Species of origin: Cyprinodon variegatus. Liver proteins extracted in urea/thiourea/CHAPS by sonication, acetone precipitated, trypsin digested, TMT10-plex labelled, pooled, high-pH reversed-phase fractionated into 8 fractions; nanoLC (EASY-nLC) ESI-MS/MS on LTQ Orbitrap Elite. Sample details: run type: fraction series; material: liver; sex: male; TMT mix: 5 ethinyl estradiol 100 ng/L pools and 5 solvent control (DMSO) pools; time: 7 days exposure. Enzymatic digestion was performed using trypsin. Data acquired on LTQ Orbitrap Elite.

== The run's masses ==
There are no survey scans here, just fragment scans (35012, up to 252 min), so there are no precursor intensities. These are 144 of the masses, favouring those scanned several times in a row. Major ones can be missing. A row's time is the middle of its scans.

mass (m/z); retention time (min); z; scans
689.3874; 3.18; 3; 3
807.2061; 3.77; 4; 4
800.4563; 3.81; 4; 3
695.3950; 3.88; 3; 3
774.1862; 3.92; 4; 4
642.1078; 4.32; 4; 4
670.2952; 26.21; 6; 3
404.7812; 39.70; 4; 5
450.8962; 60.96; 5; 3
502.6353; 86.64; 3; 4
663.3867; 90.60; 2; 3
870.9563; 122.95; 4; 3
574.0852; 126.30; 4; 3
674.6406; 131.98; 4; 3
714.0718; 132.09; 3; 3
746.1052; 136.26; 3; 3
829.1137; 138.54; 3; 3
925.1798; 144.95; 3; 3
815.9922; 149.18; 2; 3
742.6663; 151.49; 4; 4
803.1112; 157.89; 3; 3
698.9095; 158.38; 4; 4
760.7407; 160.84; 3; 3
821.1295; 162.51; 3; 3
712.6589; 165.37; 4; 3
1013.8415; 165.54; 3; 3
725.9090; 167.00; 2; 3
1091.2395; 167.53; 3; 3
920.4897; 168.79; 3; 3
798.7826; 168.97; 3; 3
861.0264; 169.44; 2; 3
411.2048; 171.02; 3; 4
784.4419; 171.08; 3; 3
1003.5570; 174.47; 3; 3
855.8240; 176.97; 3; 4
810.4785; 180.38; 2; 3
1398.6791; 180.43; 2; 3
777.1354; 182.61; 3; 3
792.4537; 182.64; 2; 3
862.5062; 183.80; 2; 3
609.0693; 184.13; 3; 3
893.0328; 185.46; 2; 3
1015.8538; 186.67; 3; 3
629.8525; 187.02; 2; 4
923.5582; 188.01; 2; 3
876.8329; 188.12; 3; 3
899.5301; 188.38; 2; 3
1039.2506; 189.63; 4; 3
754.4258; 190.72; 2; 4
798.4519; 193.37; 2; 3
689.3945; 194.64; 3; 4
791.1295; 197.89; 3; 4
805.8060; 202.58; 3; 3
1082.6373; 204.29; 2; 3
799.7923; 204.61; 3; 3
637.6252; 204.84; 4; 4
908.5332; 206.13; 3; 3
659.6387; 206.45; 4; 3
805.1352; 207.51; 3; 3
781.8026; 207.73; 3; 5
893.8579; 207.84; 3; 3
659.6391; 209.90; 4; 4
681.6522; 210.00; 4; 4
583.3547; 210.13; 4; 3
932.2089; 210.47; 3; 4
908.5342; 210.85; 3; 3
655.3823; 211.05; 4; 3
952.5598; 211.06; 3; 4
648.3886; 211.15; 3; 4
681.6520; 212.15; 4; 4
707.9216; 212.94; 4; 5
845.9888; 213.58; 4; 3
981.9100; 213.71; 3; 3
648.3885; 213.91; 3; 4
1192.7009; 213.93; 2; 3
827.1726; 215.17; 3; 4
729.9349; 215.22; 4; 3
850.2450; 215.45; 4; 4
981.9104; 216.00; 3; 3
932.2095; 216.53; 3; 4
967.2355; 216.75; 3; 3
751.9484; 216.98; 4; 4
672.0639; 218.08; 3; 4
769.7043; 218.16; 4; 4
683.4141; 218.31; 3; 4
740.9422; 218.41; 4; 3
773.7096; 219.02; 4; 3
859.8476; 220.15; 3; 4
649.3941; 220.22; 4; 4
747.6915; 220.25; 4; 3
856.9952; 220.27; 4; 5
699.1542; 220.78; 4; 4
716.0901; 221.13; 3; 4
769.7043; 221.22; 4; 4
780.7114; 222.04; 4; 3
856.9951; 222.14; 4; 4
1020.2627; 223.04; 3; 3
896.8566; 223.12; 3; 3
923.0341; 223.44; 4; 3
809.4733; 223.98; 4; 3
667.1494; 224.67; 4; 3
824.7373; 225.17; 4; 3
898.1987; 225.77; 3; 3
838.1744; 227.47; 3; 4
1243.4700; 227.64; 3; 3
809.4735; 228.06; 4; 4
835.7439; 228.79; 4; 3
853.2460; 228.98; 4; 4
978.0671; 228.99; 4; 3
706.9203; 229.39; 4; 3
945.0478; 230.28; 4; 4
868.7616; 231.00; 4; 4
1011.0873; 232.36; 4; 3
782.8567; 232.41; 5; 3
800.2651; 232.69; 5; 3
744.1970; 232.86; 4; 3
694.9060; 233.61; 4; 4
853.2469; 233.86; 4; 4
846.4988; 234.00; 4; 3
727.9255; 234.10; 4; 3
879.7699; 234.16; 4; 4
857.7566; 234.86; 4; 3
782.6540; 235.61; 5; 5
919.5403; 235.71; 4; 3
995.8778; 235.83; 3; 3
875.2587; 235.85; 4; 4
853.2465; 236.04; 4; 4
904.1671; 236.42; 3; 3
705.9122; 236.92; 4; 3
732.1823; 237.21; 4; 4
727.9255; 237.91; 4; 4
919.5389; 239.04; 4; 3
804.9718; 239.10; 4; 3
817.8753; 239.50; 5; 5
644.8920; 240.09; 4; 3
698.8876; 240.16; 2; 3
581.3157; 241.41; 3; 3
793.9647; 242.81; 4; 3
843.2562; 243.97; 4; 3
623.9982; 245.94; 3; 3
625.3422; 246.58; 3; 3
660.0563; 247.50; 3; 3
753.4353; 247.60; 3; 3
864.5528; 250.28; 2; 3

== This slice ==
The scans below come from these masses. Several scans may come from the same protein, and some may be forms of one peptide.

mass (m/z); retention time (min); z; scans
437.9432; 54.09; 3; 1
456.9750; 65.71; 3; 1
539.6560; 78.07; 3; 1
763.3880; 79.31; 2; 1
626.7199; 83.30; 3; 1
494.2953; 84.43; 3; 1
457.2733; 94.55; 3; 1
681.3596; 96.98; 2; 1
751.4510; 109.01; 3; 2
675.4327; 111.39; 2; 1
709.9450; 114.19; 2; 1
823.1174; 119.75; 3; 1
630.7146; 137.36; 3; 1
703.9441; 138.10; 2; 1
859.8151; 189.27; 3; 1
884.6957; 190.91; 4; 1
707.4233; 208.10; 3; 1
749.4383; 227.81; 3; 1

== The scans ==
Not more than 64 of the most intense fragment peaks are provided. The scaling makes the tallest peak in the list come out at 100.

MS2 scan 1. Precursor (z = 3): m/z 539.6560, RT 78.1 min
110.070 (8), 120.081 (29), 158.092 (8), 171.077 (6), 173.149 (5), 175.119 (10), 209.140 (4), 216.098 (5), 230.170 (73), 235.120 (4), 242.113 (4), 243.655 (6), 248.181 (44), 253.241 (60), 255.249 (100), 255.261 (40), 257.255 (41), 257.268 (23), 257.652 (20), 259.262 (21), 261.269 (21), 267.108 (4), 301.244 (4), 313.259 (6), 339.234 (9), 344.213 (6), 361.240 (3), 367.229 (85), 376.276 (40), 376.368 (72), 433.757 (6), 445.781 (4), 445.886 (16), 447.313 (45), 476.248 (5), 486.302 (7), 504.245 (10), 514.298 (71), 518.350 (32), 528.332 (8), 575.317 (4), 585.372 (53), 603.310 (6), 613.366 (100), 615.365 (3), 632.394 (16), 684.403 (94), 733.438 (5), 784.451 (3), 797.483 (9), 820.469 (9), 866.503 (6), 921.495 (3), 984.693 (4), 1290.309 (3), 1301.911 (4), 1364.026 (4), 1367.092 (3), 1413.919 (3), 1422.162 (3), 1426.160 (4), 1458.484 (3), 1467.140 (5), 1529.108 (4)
ID: [TMT6plex]-HFVALSTNAAK[TMT6plex] (0.99)
Source protein: Glucose-6-phosphate isomerase (A0A3Q2G2P3)
Peak labels:
  110.07 imm H
  120.08 imm F
  216.10 TN internal
  230.17 tag ion
  257.65 b2++
  339.23 a1+
  367.23 b1+
  376.28 y1+
  433.76 b6-H2O++
  447.31 y2+
  486.30 a2+
  514.30 b2+
  518.35 y3+
  585.37 a3+
  613.37 b3+
  615.37 y4-NH3+
  632.39 y4+
  684.40 b4+
  733.44 y5+
  797.48 b5+
  820.47 y6+
  866.50 b6-H2O+

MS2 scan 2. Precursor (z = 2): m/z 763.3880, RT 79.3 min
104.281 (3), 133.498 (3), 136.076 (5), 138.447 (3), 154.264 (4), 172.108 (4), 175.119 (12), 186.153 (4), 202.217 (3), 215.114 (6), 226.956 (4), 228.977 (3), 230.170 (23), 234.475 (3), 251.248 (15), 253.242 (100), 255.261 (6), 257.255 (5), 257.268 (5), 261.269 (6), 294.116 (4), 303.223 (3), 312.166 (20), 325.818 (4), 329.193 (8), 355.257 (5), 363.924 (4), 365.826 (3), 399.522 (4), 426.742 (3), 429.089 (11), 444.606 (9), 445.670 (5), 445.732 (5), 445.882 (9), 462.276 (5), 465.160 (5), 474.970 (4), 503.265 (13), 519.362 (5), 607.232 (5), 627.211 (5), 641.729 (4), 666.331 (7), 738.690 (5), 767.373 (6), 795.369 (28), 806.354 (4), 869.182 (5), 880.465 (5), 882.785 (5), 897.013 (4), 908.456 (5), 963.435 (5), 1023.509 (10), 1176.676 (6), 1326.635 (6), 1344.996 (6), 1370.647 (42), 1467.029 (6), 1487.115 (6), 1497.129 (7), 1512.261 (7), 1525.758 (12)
ID: [TMT6plex]-TGDYELTSTPGR (0.99)
Source protein: Protein AMBP (A0A3Q2E1V6)
Peak labels:
  136.08 imm Y
  175.12 y1+
  215.11 y2-NH3+
  230.17 tag ion
  303.22 a1+
  312.17 y3-NH3+
  329.19 y3+
  465.16 GDYE internal
  503.27 b3+
  666.33 b4+
  767.37 a5+
  795.37 b5+
  880.47 a6+
  908.46 b6+
  1023.51 y9+
  1525.76 precursor+

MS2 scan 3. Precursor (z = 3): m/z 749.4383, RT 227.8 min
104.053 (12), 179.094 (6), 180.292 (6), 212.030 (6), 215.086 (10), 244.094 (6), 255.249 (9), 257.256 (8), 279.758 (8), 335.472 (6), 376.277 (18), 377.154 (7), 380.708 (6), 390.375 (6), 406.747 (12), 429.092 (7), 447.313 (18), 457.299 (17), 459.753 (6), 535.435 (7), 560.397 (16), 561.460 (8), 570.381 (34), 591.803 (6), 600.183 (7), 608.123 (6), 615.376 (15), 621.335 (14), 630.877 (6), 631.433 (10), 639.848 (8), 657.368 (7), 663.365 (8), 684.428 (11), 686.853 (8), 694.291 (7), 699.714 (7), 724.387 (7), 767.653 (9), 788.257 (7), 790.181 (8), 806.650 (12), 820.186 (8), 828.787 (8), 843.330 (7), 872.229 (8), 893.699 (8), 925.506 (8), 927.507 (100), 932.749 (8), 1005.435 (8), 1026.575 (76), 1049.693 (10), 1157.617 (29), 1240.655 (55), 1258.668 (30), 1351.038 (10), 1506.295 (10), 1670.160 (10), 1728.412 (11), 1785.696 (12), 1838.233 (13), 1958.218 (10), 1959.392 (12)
ID: [TMT6plex]-NLINQDVMTMLLALAK[TMT6plex] (0.99)
Source protein: Glucose-6-phosphate isomerase (A0A3Q2G2P3)
Peak labels:
  104.05 imm M
  244.09 QD internal
  376.28 y1+
  447.31 y2+
  457.30 b2+
  560.40 y3+
  570.38 b3+
  631.43 y4+
  684.43 b4+
  927.51 b6+
  1026.58 b7+
  1157.62 b8+
  1240.66 b9-H2O+
  1258.67 b9+

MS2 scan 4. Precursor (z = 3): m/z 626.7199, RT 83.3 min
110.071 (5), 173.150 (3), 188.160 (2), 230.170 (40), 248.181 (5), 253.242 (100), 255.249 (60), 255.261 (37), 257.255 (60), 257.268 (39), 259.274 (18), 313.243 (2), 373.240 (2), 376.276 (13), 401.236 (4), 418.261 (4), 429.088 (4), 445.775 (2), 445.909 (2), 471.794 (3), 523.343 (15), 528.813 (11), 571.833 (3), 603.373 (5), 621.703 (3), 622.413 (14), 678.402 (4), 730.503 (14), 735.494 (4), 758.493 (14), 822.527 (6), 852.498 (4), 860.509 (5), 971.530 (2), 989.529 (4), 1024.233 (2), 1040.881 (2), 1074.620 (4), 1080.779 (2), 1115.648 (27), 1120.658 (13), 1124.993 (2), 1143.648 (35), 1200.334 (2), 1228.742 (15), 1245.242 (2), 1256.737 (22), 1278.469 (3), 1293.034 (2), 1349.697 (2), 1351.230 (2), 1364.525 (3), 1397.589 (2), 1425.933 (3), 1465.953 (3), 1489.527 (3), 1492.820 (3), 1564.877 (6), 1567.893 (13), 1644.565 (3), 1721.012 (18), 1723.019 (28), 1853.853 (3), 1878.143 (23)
ID: [TMT6plex]-GNK[TMT6plex]PSNSIVFK[TMT6plex] (0.99)
Source protein: Glucose-6-phosphate isomerase (A0A3Q2G2P3)
Peak labels:
  230.17 tag ion
  373.24 a2+
  376.28 y1+
  401.24 b2+
  471.79 b5++
  523.34 y2+
  528.81 b6++
  622.41 y3+
  678.40 b9++
  730.50 a3+
  735.49 y4+
  758.49 b3+
  822.53 y5+
  1120.66 y8+
  1143.65 b7+
  1228.74 a8+
  1256.74 b8+
  1878.14 precursor+

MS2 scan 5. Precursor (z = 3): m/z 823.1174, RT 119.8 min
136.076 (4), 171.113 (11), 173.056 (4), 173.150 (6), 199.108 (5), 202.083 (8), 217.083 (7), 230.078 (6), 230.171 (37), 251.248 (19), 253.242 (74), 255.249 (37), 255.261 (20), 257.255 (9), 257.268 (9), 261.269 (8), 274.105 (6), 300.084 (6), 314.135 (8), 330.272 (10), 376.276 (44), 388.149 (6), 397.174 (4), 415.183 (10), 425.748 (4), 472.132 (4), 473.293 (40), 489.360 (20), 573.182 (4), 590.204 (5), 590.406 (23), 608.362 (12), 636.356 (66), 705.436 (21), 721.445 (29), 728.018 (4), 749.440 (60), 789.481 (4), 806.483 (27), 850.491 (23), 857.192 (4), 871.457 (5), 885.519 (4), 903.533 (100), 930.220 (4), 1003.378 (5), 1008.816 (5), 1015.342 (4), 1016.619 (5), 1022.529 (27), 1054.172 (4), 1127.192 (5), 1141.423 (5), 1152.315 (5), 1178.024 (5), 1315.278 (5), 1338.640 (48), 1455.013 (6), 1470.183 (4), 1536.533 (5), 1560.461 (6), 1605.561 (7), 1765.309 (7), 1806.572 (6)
ID: K[TMT6plex]DYLTGDNSDIIPTDTIK[TMT6plex] (0.99)
Source protein: Uricase (A0A3Q2CAG1)
Peak labels:
  136.08 imm Y
  171.11 PT-CO internal
  173.06 GD internal
  199.11 PT internal
  202.08 NS internal
  217.08 TD internal
  230.08 DN internal
  230.17 tag ion
  274.11 TGD internal
  314.14 PTD internal
  330.27 a1+
  376.28 y1+
  388.15 TGDN internal
  415.18 PTDT internal
  425.75 b5++
  473.29 b2+
  489.36 y2+
  590.41 y3+
  608.36 a3+
  636.36 b3+
  705.44 y4+
  721.45 a4+
  749.44 b4+
  806.48 y5+
  850.49 b5+
  885.52 y6-H2O+
  903.53 y6+
  1016.62 y7+
  1022.53 b7+
  1338.64 b10+

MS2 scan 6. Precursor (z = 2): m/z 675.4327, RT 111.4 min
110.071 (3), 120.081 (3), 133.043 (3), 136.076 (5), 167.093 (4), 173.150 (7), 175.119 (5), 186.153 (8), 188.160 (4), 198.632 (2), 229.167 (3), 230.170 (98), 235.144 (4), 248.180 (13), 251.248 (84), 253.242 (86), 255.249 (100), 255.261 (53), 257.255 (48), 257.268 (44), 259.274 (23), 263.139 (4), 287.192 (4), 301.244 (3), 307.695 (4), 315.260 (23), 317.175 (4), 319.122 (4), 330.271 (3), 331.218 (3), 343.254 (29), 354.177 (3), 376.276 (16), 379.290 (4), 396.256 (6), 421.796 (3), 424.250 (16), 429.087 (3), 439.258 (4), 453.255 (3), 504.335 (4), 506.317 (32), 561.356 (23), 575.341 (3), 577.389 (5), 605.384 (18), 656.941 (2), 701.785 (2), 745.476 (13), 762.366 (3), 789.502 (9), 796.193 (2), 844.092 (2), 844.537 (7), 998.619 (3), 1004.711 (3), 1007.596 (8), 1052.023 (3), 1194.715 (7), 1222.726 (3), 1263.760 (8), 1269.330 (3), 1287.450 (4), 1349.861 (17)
ID: [TMT6plex]-LYVLQAGK[TMT6plex] (0.90)
Source protein: Iodothyronine deiodinase (A0A3Q2FFV0)
Peak labels:
  136.08 imm Y
  230.17 tag ion
  315.26 a1+
  343.25 b1+
  376.28 y1+
  504.34 y3+
  506.32 b2+
  577.39 a3+
  605.38 b3+
  745.48 y5+
  844.54 y6+
  1349.86 precursor+

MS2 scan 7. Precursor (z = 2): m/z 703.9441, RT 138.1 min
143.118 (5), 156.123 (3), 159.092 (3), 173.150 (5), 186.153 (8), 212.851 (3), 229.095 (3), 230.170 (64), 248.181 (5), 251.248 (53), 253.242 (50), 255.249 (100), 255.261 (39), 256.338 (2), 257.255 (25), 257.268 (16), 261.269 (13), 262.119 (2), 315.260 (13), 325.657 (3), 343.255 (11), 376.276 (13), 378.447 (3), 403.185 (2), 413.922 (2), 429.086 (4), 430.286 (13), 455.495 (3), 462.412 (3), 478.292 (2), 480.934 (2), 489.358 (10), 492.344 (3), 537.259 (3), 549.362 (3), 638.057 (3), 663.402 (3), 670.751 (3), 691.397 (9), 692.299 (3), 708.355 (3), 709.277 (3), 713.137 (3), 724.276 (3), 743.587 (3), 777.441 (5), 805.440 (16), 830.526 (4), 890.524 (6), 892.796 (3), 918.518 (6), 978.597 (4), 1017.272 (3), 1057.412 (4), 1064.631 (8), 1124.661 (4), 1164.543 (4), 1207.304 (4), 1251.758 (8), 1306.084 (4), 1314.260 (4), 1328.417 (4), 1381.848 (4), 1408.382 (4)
ID: [TMT6plex]-ISFNNLLK[TMT6plex] (0.95)
Source protein: Mitochondrial peptide methionine sulfoxide reductase (A0A3Q2EAV5)
Peak labels:
  230.17 tag ion
  315.26 a1+
  343.26 b1+
  376.28 y1+
  430.29 b2+
  489.36 y2+
  549.36 a3+
  663.40 a4+
  691.40 b4+
  777.44 a5+
  805.44 b5+
  830.53 y5+
  890.52 a6+
  918.52 b6+
  1064.63 y7+

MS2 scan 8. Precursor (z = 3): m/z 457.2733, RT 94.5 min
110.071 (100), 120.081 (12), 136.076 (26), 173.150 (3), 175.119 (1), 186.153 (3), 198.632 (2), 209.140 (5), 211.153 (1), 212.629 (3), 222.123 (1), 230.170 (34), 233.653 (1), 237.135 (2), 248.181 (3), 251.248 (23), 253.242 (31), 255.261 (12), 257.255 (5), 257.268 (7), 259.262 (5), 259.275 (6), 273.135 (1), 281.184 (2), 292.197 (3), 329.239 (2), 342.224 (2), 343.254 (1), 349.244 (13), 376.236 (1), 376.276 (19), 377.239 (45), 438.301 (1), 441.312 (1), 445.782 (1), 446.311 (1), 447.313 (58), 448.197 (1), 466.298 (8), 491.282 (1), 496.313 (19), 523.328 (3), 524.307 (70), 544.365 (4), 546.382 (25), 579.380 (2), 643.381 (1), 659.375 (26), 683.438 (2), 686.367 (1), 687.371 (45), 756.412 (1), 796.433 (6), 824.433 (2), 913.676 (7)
ID: [TMT6plex]-FFYHVAK[TMT6plex] (0.99)
Source protein: Protein AMBP (A0A3Q2E1V6)
Peak labels:
  110.07 imm H
  120.08 imm F
  136.08 imm Y
  209.14 HV-CO internal
  230.17 tag ion
  237.14 HV internal
  342.22 y4++
  349.24 a1+
  376.28 y1+
  377.24 b1+
  447.31 y2+
  448.20 FYH internal
  496.31 a2+
  524.31 b2+
  546.38 y3+
  659.38 a3+
  683.44 y4+
  687.37 b3+
  796.43 a4+
  824.43 b4+

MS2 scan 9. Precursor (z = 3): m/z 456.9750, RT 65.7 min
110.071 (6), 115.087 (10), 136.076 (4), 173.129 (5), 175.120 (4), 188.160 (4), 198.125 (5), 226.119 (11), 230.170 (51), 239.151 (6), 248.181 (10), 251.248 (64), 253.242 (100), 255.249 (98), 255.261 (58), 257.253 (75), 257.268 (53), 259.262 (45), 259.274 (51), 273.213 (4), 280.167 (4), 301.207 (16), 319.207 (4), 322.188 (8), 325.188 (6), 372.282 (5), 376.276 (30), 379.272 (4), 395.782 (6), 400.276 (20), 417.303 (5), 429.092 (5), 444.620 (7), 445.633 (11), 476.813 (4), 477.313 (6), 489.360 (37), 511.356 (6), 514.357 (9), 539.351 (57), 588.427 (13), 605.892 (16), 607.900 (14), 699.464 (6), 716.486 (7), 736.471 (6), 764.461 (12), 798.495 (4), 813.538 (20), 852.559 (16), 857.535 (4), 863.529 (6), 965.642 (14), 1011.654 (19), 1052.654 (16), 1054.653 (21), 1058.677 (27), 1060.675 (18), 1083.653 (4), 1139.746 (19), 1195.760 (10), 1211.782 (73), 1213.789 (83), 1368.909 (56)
ID: [TMT6plex]-AVRPQVLK[TMT6plex] (0.99)
Source protein: Large ribosomal subunit protein eL34 (A0A3Q2D6G0)
Peak labels:
  230.17 tag ion
  273.21 a1+
  301.21 b1+
  372.28 a2+
  376.28 y1+
  400.28 b2+
  476.81 y6-NH3++
  489.36 y2+
  539.35 b3-NH3+
  588.43 y3+
  699.46 y4-NH3+
  716.49 y4+
  764.46 b5-NH3+
  813.54 y5+
  863.53 b6-NH3+
  1368.91 precursor+

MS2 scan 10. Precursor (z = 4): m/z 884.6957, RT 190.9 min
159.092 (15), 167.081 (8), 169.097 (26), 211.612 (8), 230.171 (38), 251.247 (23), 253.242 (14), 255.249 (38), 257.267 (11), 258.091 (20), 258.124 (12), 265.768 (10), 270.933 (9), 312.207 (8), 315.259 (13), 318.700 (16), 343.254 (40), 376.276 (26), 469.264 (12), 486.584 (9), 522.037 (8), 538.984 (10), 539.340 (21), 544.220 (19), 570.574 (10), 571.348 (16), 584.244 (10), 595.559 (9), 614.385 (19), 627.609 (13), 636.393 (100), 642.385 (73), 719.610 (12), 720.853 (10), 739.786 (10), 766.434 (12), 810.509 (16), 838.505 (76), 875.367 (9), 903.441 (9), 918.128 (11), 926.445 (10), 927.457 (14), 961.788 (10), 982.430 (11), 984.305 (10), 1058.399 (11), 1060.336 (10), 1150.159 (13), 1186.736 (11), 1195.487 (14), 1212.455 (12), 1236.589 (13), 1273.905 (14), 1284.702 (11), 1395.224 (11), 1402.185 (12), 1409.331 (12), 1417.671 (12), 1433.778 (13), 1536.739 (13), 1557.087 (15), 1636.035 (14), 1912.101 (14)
ID: [TMT6plex]-LPMAPVPC[Carbamidomethyl]TGQPAIWAFDPSSGVC[Carbamidomethyl]MPYK[TMT6plex] (0.90)
Source protein: Protein AMBP (A0A3Q2E1V6)
Peak labels:
  159.09 imm W
  230.17 tag ion
  315.26 a1+
  318.70 y3++
  343.25 b1+
  376.28 y1+
  539.34 y2+
  544.22 PC[Carbamidomethyl]TGQ internal
  571.35 b3+
  636.39 y3+
  642.39 b4+
  810.51 a6+
  838.51 b6+
  927.46 y5+

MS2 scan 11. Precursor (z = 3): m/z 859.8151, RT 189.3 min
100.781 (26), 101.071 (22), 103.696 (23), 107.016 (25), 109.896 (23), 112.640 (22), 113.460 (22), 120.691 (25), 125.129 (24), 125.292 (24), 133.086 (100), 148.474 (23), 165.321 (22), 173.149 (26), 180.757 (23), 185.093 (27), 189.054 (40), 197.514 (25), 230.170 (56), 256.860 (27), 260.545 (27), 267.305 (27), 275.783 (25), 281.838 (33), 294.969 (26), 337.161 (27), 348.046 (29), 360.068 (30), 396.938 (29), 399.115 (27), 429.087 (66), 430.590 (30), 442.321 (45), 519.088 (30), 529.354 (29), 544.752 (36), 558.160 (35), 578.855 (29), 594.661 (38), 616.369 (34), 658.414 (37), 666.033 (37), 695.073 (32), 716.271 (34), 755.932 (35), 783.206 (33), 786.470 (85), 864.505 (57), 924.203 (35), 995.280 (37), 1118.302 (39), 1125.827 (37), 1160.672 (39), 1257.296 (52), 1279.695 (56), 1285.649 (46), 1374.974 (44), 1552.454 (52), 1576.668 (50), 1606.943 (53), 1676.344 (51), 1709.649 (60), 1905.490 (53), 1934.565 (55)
ID: no confident match

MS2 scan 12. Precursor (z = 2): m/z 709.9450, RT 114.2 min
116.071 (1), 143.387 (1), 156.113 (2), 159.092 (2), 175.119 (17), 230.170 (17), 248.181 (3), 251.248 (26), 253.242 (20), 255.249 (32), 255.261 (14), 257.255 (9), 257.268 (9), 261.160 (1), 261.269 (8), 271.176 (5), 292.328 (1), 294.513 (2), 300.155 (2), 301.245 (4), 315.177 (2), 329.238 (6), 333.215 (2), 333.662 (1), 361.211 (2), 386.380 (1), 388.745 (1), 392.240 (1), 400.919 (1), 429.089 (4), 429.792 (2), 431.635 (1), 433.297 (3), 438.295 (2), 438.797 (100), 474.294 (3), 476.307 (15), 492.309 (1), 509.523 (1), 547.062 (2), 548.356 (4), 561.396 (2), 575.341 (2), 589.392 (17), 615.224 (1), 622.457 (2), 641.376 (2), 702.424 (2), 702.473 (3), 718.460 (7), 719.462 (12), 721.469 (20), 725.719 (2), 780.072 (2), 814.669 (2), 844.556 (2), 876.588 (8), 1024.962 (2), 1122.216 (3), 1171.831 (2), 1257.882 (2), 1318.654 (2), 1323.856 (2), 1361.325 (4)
ID: none found

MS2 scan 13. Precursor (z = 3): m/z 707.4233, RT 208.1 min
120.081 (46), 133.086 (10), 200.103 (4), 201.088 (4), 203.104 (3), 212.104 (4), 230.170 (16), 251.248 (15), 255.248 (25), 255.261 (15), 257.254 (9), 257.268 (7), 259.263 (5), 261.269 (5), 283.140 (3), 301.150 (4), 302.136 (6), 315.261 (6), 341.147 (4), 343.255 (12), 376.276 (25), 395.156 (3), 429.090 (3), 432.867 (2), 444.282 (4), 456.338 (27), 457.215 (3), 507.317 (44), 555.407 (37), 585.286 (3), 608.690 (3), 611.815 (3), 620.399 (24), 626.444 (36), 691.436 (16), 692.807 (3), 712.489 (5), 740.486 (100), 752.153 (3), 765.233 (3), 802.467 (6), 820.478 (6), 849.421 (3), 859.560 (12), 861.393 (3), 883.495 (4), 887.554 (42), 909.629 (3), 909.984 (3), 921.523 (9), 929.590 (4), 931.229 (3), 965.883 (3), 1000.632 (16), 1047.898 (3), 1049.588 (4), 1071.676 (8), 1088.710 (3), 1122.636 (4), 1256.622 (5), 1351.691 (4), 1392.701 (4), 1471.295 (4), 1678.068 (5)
ID: [TMT6plex]-ILVANFLAQTEALMK[TMT6plex] (0.99)
Source protein: Glucose-6-phosphate isomerase (A0A3Q2G2P3)
Peak labels:
  120.08 imm F
  200.10 AQ internal
  201.09 EA internal
  230.17 tag ion
  283.14 AQT-H2O internal
  301.15 AQT internal
  302.14 TEA internal
  315.26 a1+
  343.26 b1+
  376.28 y1+
  456.34 b2+
  507.32 y2+
  555.41 b3+
  620.40 y3+
  626.44 b4+
  691.44 y4+
  712.49 a5+
  740.49 b5+
  802.47 y5-H2O+
  820.48 y5+
  859.56 a6+
  887.55 b6+
  921.52 y6+
  1000.63 b7+
  1049.59 y7+
  1071.68 b8+

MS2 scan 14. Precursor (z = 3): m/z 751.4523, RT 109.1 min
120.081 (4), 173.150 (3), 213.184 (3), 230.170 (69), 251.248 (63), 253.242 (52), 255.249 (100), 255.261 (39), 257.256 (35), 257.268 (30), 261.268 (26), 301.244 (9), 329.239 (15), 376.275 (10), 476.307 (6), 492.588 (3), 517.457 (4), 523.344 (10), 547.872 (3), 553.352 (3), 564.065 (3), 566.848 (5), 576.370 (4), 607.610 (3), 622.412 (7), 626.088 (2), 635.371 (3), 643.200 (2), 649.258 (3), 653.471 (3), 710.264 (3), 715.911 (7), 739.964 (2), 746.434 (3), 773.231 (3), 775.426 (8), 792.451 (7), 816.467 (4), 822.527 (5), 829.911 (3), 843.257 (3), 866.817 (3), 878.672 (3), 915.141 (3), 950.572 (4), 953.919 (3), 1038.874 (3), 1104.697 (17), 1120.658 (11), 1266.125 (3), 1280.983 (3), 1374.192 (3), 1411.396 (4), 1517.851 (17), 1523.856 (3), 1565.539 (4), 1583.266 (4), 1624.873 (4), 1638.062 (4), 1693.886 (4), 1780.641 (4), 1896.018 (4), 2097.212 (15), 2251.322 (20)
Against scan 4, the neutral mass is about 374.20 Da heavier. Recurring here: that scan's y1+, y2+, y3+, y5+ and y8+. Shifted by that mass, divided by the ion's charge: scan 4's b2+ to 775.43 (b5+ here), b6++ to 715.91 (b9++ here), b7+ to 1517.85 (b10+ here).
ID: [TMT6plex]-VFQGNK[TMT6plex]PSNSIVFK[TMT6plex] (0.99)
Source protein: Glucose-6-phosphate isomerase (A0A3Q2G2P3)
Peak labels:
  120.08 imm F
  230.17 tag ion
  301.24 a1+
  329.24 b1+
  376.28 y1+
  476.31 b2+
  523.34 y2+
  566.85 b6++
  576.37 a3+
  622.41 y3+
  715.91 b9++
  775.43 b5+
  822.53 y5+
  1120.66 y8+
  1517.85 b10+

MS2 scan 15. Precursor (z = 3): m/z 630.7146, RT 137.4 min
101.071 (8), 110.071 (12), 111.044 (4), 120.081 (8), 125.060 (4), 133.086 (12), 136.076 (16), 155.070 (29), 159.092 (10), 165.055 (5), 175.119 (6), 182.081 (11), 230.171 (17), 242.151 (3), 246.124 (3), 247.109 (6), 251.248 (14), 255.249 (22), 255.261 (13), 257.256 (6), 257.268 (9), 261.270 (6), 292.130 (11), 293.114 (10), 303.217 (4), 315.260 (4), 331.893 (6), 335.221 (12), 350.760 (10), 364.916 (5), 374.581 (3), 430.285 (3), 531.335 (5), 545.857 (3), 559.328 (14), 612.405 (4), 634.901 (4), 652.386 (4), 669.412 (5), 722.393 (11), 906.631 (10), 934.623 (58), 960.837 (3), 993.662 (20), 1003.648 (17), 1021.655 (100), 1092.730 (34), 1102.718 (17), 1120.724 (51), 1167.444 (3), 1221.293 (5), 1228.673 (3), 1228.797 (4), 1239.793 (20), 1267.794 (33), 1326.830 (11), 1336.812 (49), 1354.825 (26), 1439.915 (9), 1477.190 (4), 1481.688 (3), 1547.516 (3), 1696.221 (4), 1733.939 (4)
ID: [TMT6plex]-LK[TMT6plex]PHSVFSLLQY (0.75)
Peak labels:
  101.07 imm Q
  110.07 imm H
  120.08 imm F
  136.08 imm Y
  182.08 y1+
  230.17 tag ion
  242.15 LQ internal
  292.13 y2-H2O+
  293.11 y2-NH3+
  315.26 a1+
  350.76 b2++
  906.63 a4+
  934.62 b4+
  993.66 a5+
  1003.65 b5-H2O+
  1021.66 b5+
  1092.73 a6+
  1102.72 b6-H2O+
  1120.72 b6+
  1239.79 a7+
  1267.79 b7+
  1326.83 a8+
  1336.81 b8-H2O+
  1354.83 b8+

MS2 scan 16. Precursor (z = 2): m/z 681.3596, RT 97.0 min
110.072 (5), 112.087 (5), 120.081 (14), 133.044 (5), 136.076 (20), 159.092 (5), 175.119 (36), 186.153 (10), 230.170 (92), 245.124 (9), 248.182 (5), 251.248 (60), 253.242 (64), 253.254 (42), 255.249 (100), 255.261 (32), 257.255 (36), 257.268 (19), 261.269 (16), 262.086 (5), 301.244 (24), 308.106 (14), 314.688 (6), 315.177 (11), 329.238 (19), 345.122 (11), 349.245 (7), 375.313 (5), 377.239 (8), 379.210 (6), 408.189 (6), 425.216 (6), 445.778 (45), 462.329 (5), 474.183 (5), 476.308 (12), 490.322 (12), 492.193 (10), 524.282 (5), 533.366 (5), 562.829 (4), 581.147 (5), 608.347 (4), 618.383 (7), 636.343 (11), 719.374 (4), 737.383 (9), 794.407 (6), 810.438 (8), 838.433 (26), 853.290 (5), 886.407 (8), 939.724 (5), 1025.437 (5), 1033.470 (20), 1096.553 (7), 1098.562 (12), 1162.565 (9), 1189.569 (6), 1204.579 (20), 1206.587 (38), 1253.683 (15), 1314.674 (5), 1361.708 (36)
ID: [TMT6plex]-VFC[Carbamidomethyl]TTVYSR (0.99)
Source protein: Uricase (A0A3Q2CAG1)
Peak labels:
  112.09 imm R-NH3
  120.08 imm F
  133.04 imm C(cam)
  136.08 imm Y
  175.12 y1+
  230.17 tag ion
  245.12 y2-NH3+
  301.24 a1+
  329.24 b1+
  408.19 y3-NH3+
  425.22 y3+
  476.31 b2+
  524.28 y4+
  608.35 a3+
  636.34 b3+
  719.37 b4-H2O+
  737.38 b4+
  810.44 a5+
  838.43 b5+
  886.41 y7+
  1033.47 y8+
  1361.71 precursor+

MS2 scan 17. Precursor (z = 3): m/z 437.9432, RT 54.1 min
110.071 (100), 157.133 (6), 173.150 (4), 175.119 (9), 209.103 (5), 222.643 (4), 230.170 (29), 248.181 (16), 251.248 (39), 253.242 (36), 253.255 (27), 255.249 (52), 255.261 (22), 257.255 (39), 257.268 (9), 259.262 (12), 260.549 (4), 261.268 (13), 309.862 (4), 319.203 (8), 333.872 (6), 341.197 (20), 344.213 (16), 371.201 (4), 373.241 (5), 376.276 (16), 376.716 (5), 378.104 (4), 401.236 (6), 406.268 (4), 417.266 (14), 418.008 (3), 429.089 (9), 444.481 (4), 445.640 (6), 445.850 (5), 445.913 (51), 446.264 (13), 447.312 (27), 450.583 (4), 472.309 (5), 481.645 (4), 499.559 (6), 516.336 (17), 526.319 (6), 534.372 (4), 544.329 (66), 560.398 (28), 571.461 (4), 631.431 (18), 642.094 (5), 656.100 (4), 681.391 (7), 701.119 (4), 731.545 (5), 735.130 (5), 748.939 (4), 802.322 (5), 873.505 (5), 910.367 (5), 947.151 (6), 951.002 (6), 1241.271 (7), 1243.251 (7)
ID: [TMT6plex]-NTVHALAK[TMT6plex] (0.99)
Source protein: Uricase (A0A3Q2CAG1)
Peak labels:
  110.07 imm H
  230.17 tag ion
  341.20 b4++
  344.21 b1+
  376.28 y1+
  376.72 b5++
  417.27 a2+
  447.31 y2+
  516.34 a3+
  526.32 b3-H2O+
  544.33 b3+
  560.40 y3+
  631.43 y4+
  681.39 b4+

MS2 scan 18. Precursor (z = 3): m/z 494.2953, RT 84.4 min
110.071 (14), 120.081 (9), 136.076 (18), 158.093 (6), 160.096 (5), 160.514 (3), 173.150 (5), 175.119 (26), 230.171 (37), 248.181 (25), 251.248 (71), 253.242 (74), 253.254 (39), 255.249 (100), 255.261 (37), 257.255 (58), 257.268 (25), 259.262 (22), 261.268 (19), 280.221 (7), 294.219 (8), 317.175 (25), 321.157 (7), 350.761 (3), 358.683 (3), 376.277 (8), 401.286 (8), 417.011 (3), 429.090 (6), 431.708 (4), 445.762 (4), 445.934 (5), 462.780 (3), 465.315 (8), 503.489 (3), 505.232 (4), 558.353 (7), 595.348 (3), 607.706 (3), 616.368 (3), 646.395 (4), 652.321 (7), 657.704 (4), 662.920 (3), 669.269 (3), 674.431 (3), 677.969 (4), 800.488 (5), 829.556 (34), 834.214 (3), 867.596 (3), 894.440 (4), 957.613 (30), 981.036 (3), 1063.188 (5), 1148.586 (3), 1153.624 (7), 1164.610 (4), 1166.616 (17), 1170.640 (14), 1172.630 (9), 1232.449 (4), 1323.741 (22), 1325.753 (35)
ID: [TMT6plex]-K[TMT6plex]LEQWYR (0.95)
Source protein: Glucose-6-phosphate isomerase (A0A3Q2G2P3)
Peak labels:
  136.08 imm Y
  158.09 y1-NH3+
  175.12 y1+
  230.17 tag ion
  294.22 b1++
  321.16 y2-NH3+
  350.76 b2++
  652.32 y4+
  829.56 b3+
  894.44 y6+
  957.61 b4+

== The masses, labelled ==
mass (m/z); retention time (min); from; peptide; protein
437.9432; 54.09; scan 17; [TMT6plex]-NTVHALAK[TMT6plex]; Uricase (A0A3Q2CAG1)
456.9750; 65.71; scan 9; [TMT6plex]-AVRPQVLK[TMT6plex]; Large ribosomal subunit protein eL34 (A0A3Q2D6G0)
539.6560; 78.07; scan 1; [TMT6plex]-HFVALSTNAAK[TMT6plex]; Glucose-6-phosphate isomerase (A0A3Q2G2P3)
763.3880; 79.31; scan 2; [TMT6plex]-TGDYELTSTPGR; Protein AMBP (A0A3Q2E1V6)
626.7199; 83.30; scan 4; [TMT6plex]-GNK[TMT6plex]PSNSIVFK[TMT6plex]; Glucose-6-phosphate isomerase (A0A3Q2G2P3)
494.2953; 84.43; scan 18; [TMT6plex]-K[TMT6plex]LEQWYR; Glucose-6-phosphate isomerase (A0A3Q2G2P3)
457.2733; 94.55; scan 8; [TMT6plex]-FFYHVAK[TMT6plex]; Protein AMBP (A0A3Q2E1V6)
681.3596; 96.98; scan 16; [TMT6plex]-VFC[Carbamidomethyl]TTVYSR; Uricase (A0A3Q2CAG1)
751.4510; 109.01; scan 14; [TMT6plex]-VFQGNK[TMT6plex]PSNSIVFK[TMT6plex]; Glucose-6-phosphate isomerase (A0A3Q2G2P3)
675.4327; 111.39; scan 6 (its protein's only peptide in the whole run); [TMT6plex]-LYVLQAGK[TMT6plex]; Iodothyronine deiodinase (A0A3Q2FFV0) (rests on one peptide)
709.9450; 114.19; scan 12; unassigned; -
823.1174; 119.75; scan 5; K[TMT6plex]DYLTGDNSDIIPTDTIK[TMT6plex]; Uricase (A0A3Q2CAG1)
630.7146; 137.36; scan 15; [TMT6plex]-LK[TMT6plex]PHSVFSLLQY (uncertain); -
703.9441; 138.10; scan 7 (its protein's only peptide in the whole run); [TMT6plex]-ISFNNLLK[TMT6plex]; Mitochondrial peptide methionine sulfoxide reductase (A0A3Q2EAV5) (rests on one peptide)
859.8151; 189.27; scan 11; unassigned; -
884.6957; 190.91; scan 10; [TMT6plex]-LPMAPVPC[Carbamidomethyl]TGQPAIWAFDPSSGVC[Carbamidomethyl]MPYK[TMT6plex]; Protein AMBP (A0A3Q2E1V6)
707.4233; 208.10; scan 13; [TMT6plex]-ILVANFLAQTEALMK[TMT6plex]; Glucose-6-phosphate isomerase (A0A3Q2G2P3)
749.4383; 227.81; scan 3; [TMT6plex]-NLINQDVMTMLLALAK[TMT6plex]; Glucose-6-phosphate isomerase (A0A3Q2G2P3)

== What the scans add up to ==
- Scans 1, 3, 4, 13, 14 and 18: 6 peptides of Glucose-6-phosphate isomerase (A0A3Q2G2P3). These scans cover residues 11-17, 57-72, 241-251, 423-437 and 466-479 of its 553 residues.
- Scans 2, 8 and 10: 3 peptides of Protein AMBP (A0A3Q2E1V6). These scans cover residues 96-114 and 294-321 of its 354 residues.
- Scans 5, 16 and 17: 3 peptides of Uricase (A0A3Q2CAG1). These scans cover residues 32-57 and 165-173 of its 263 residues.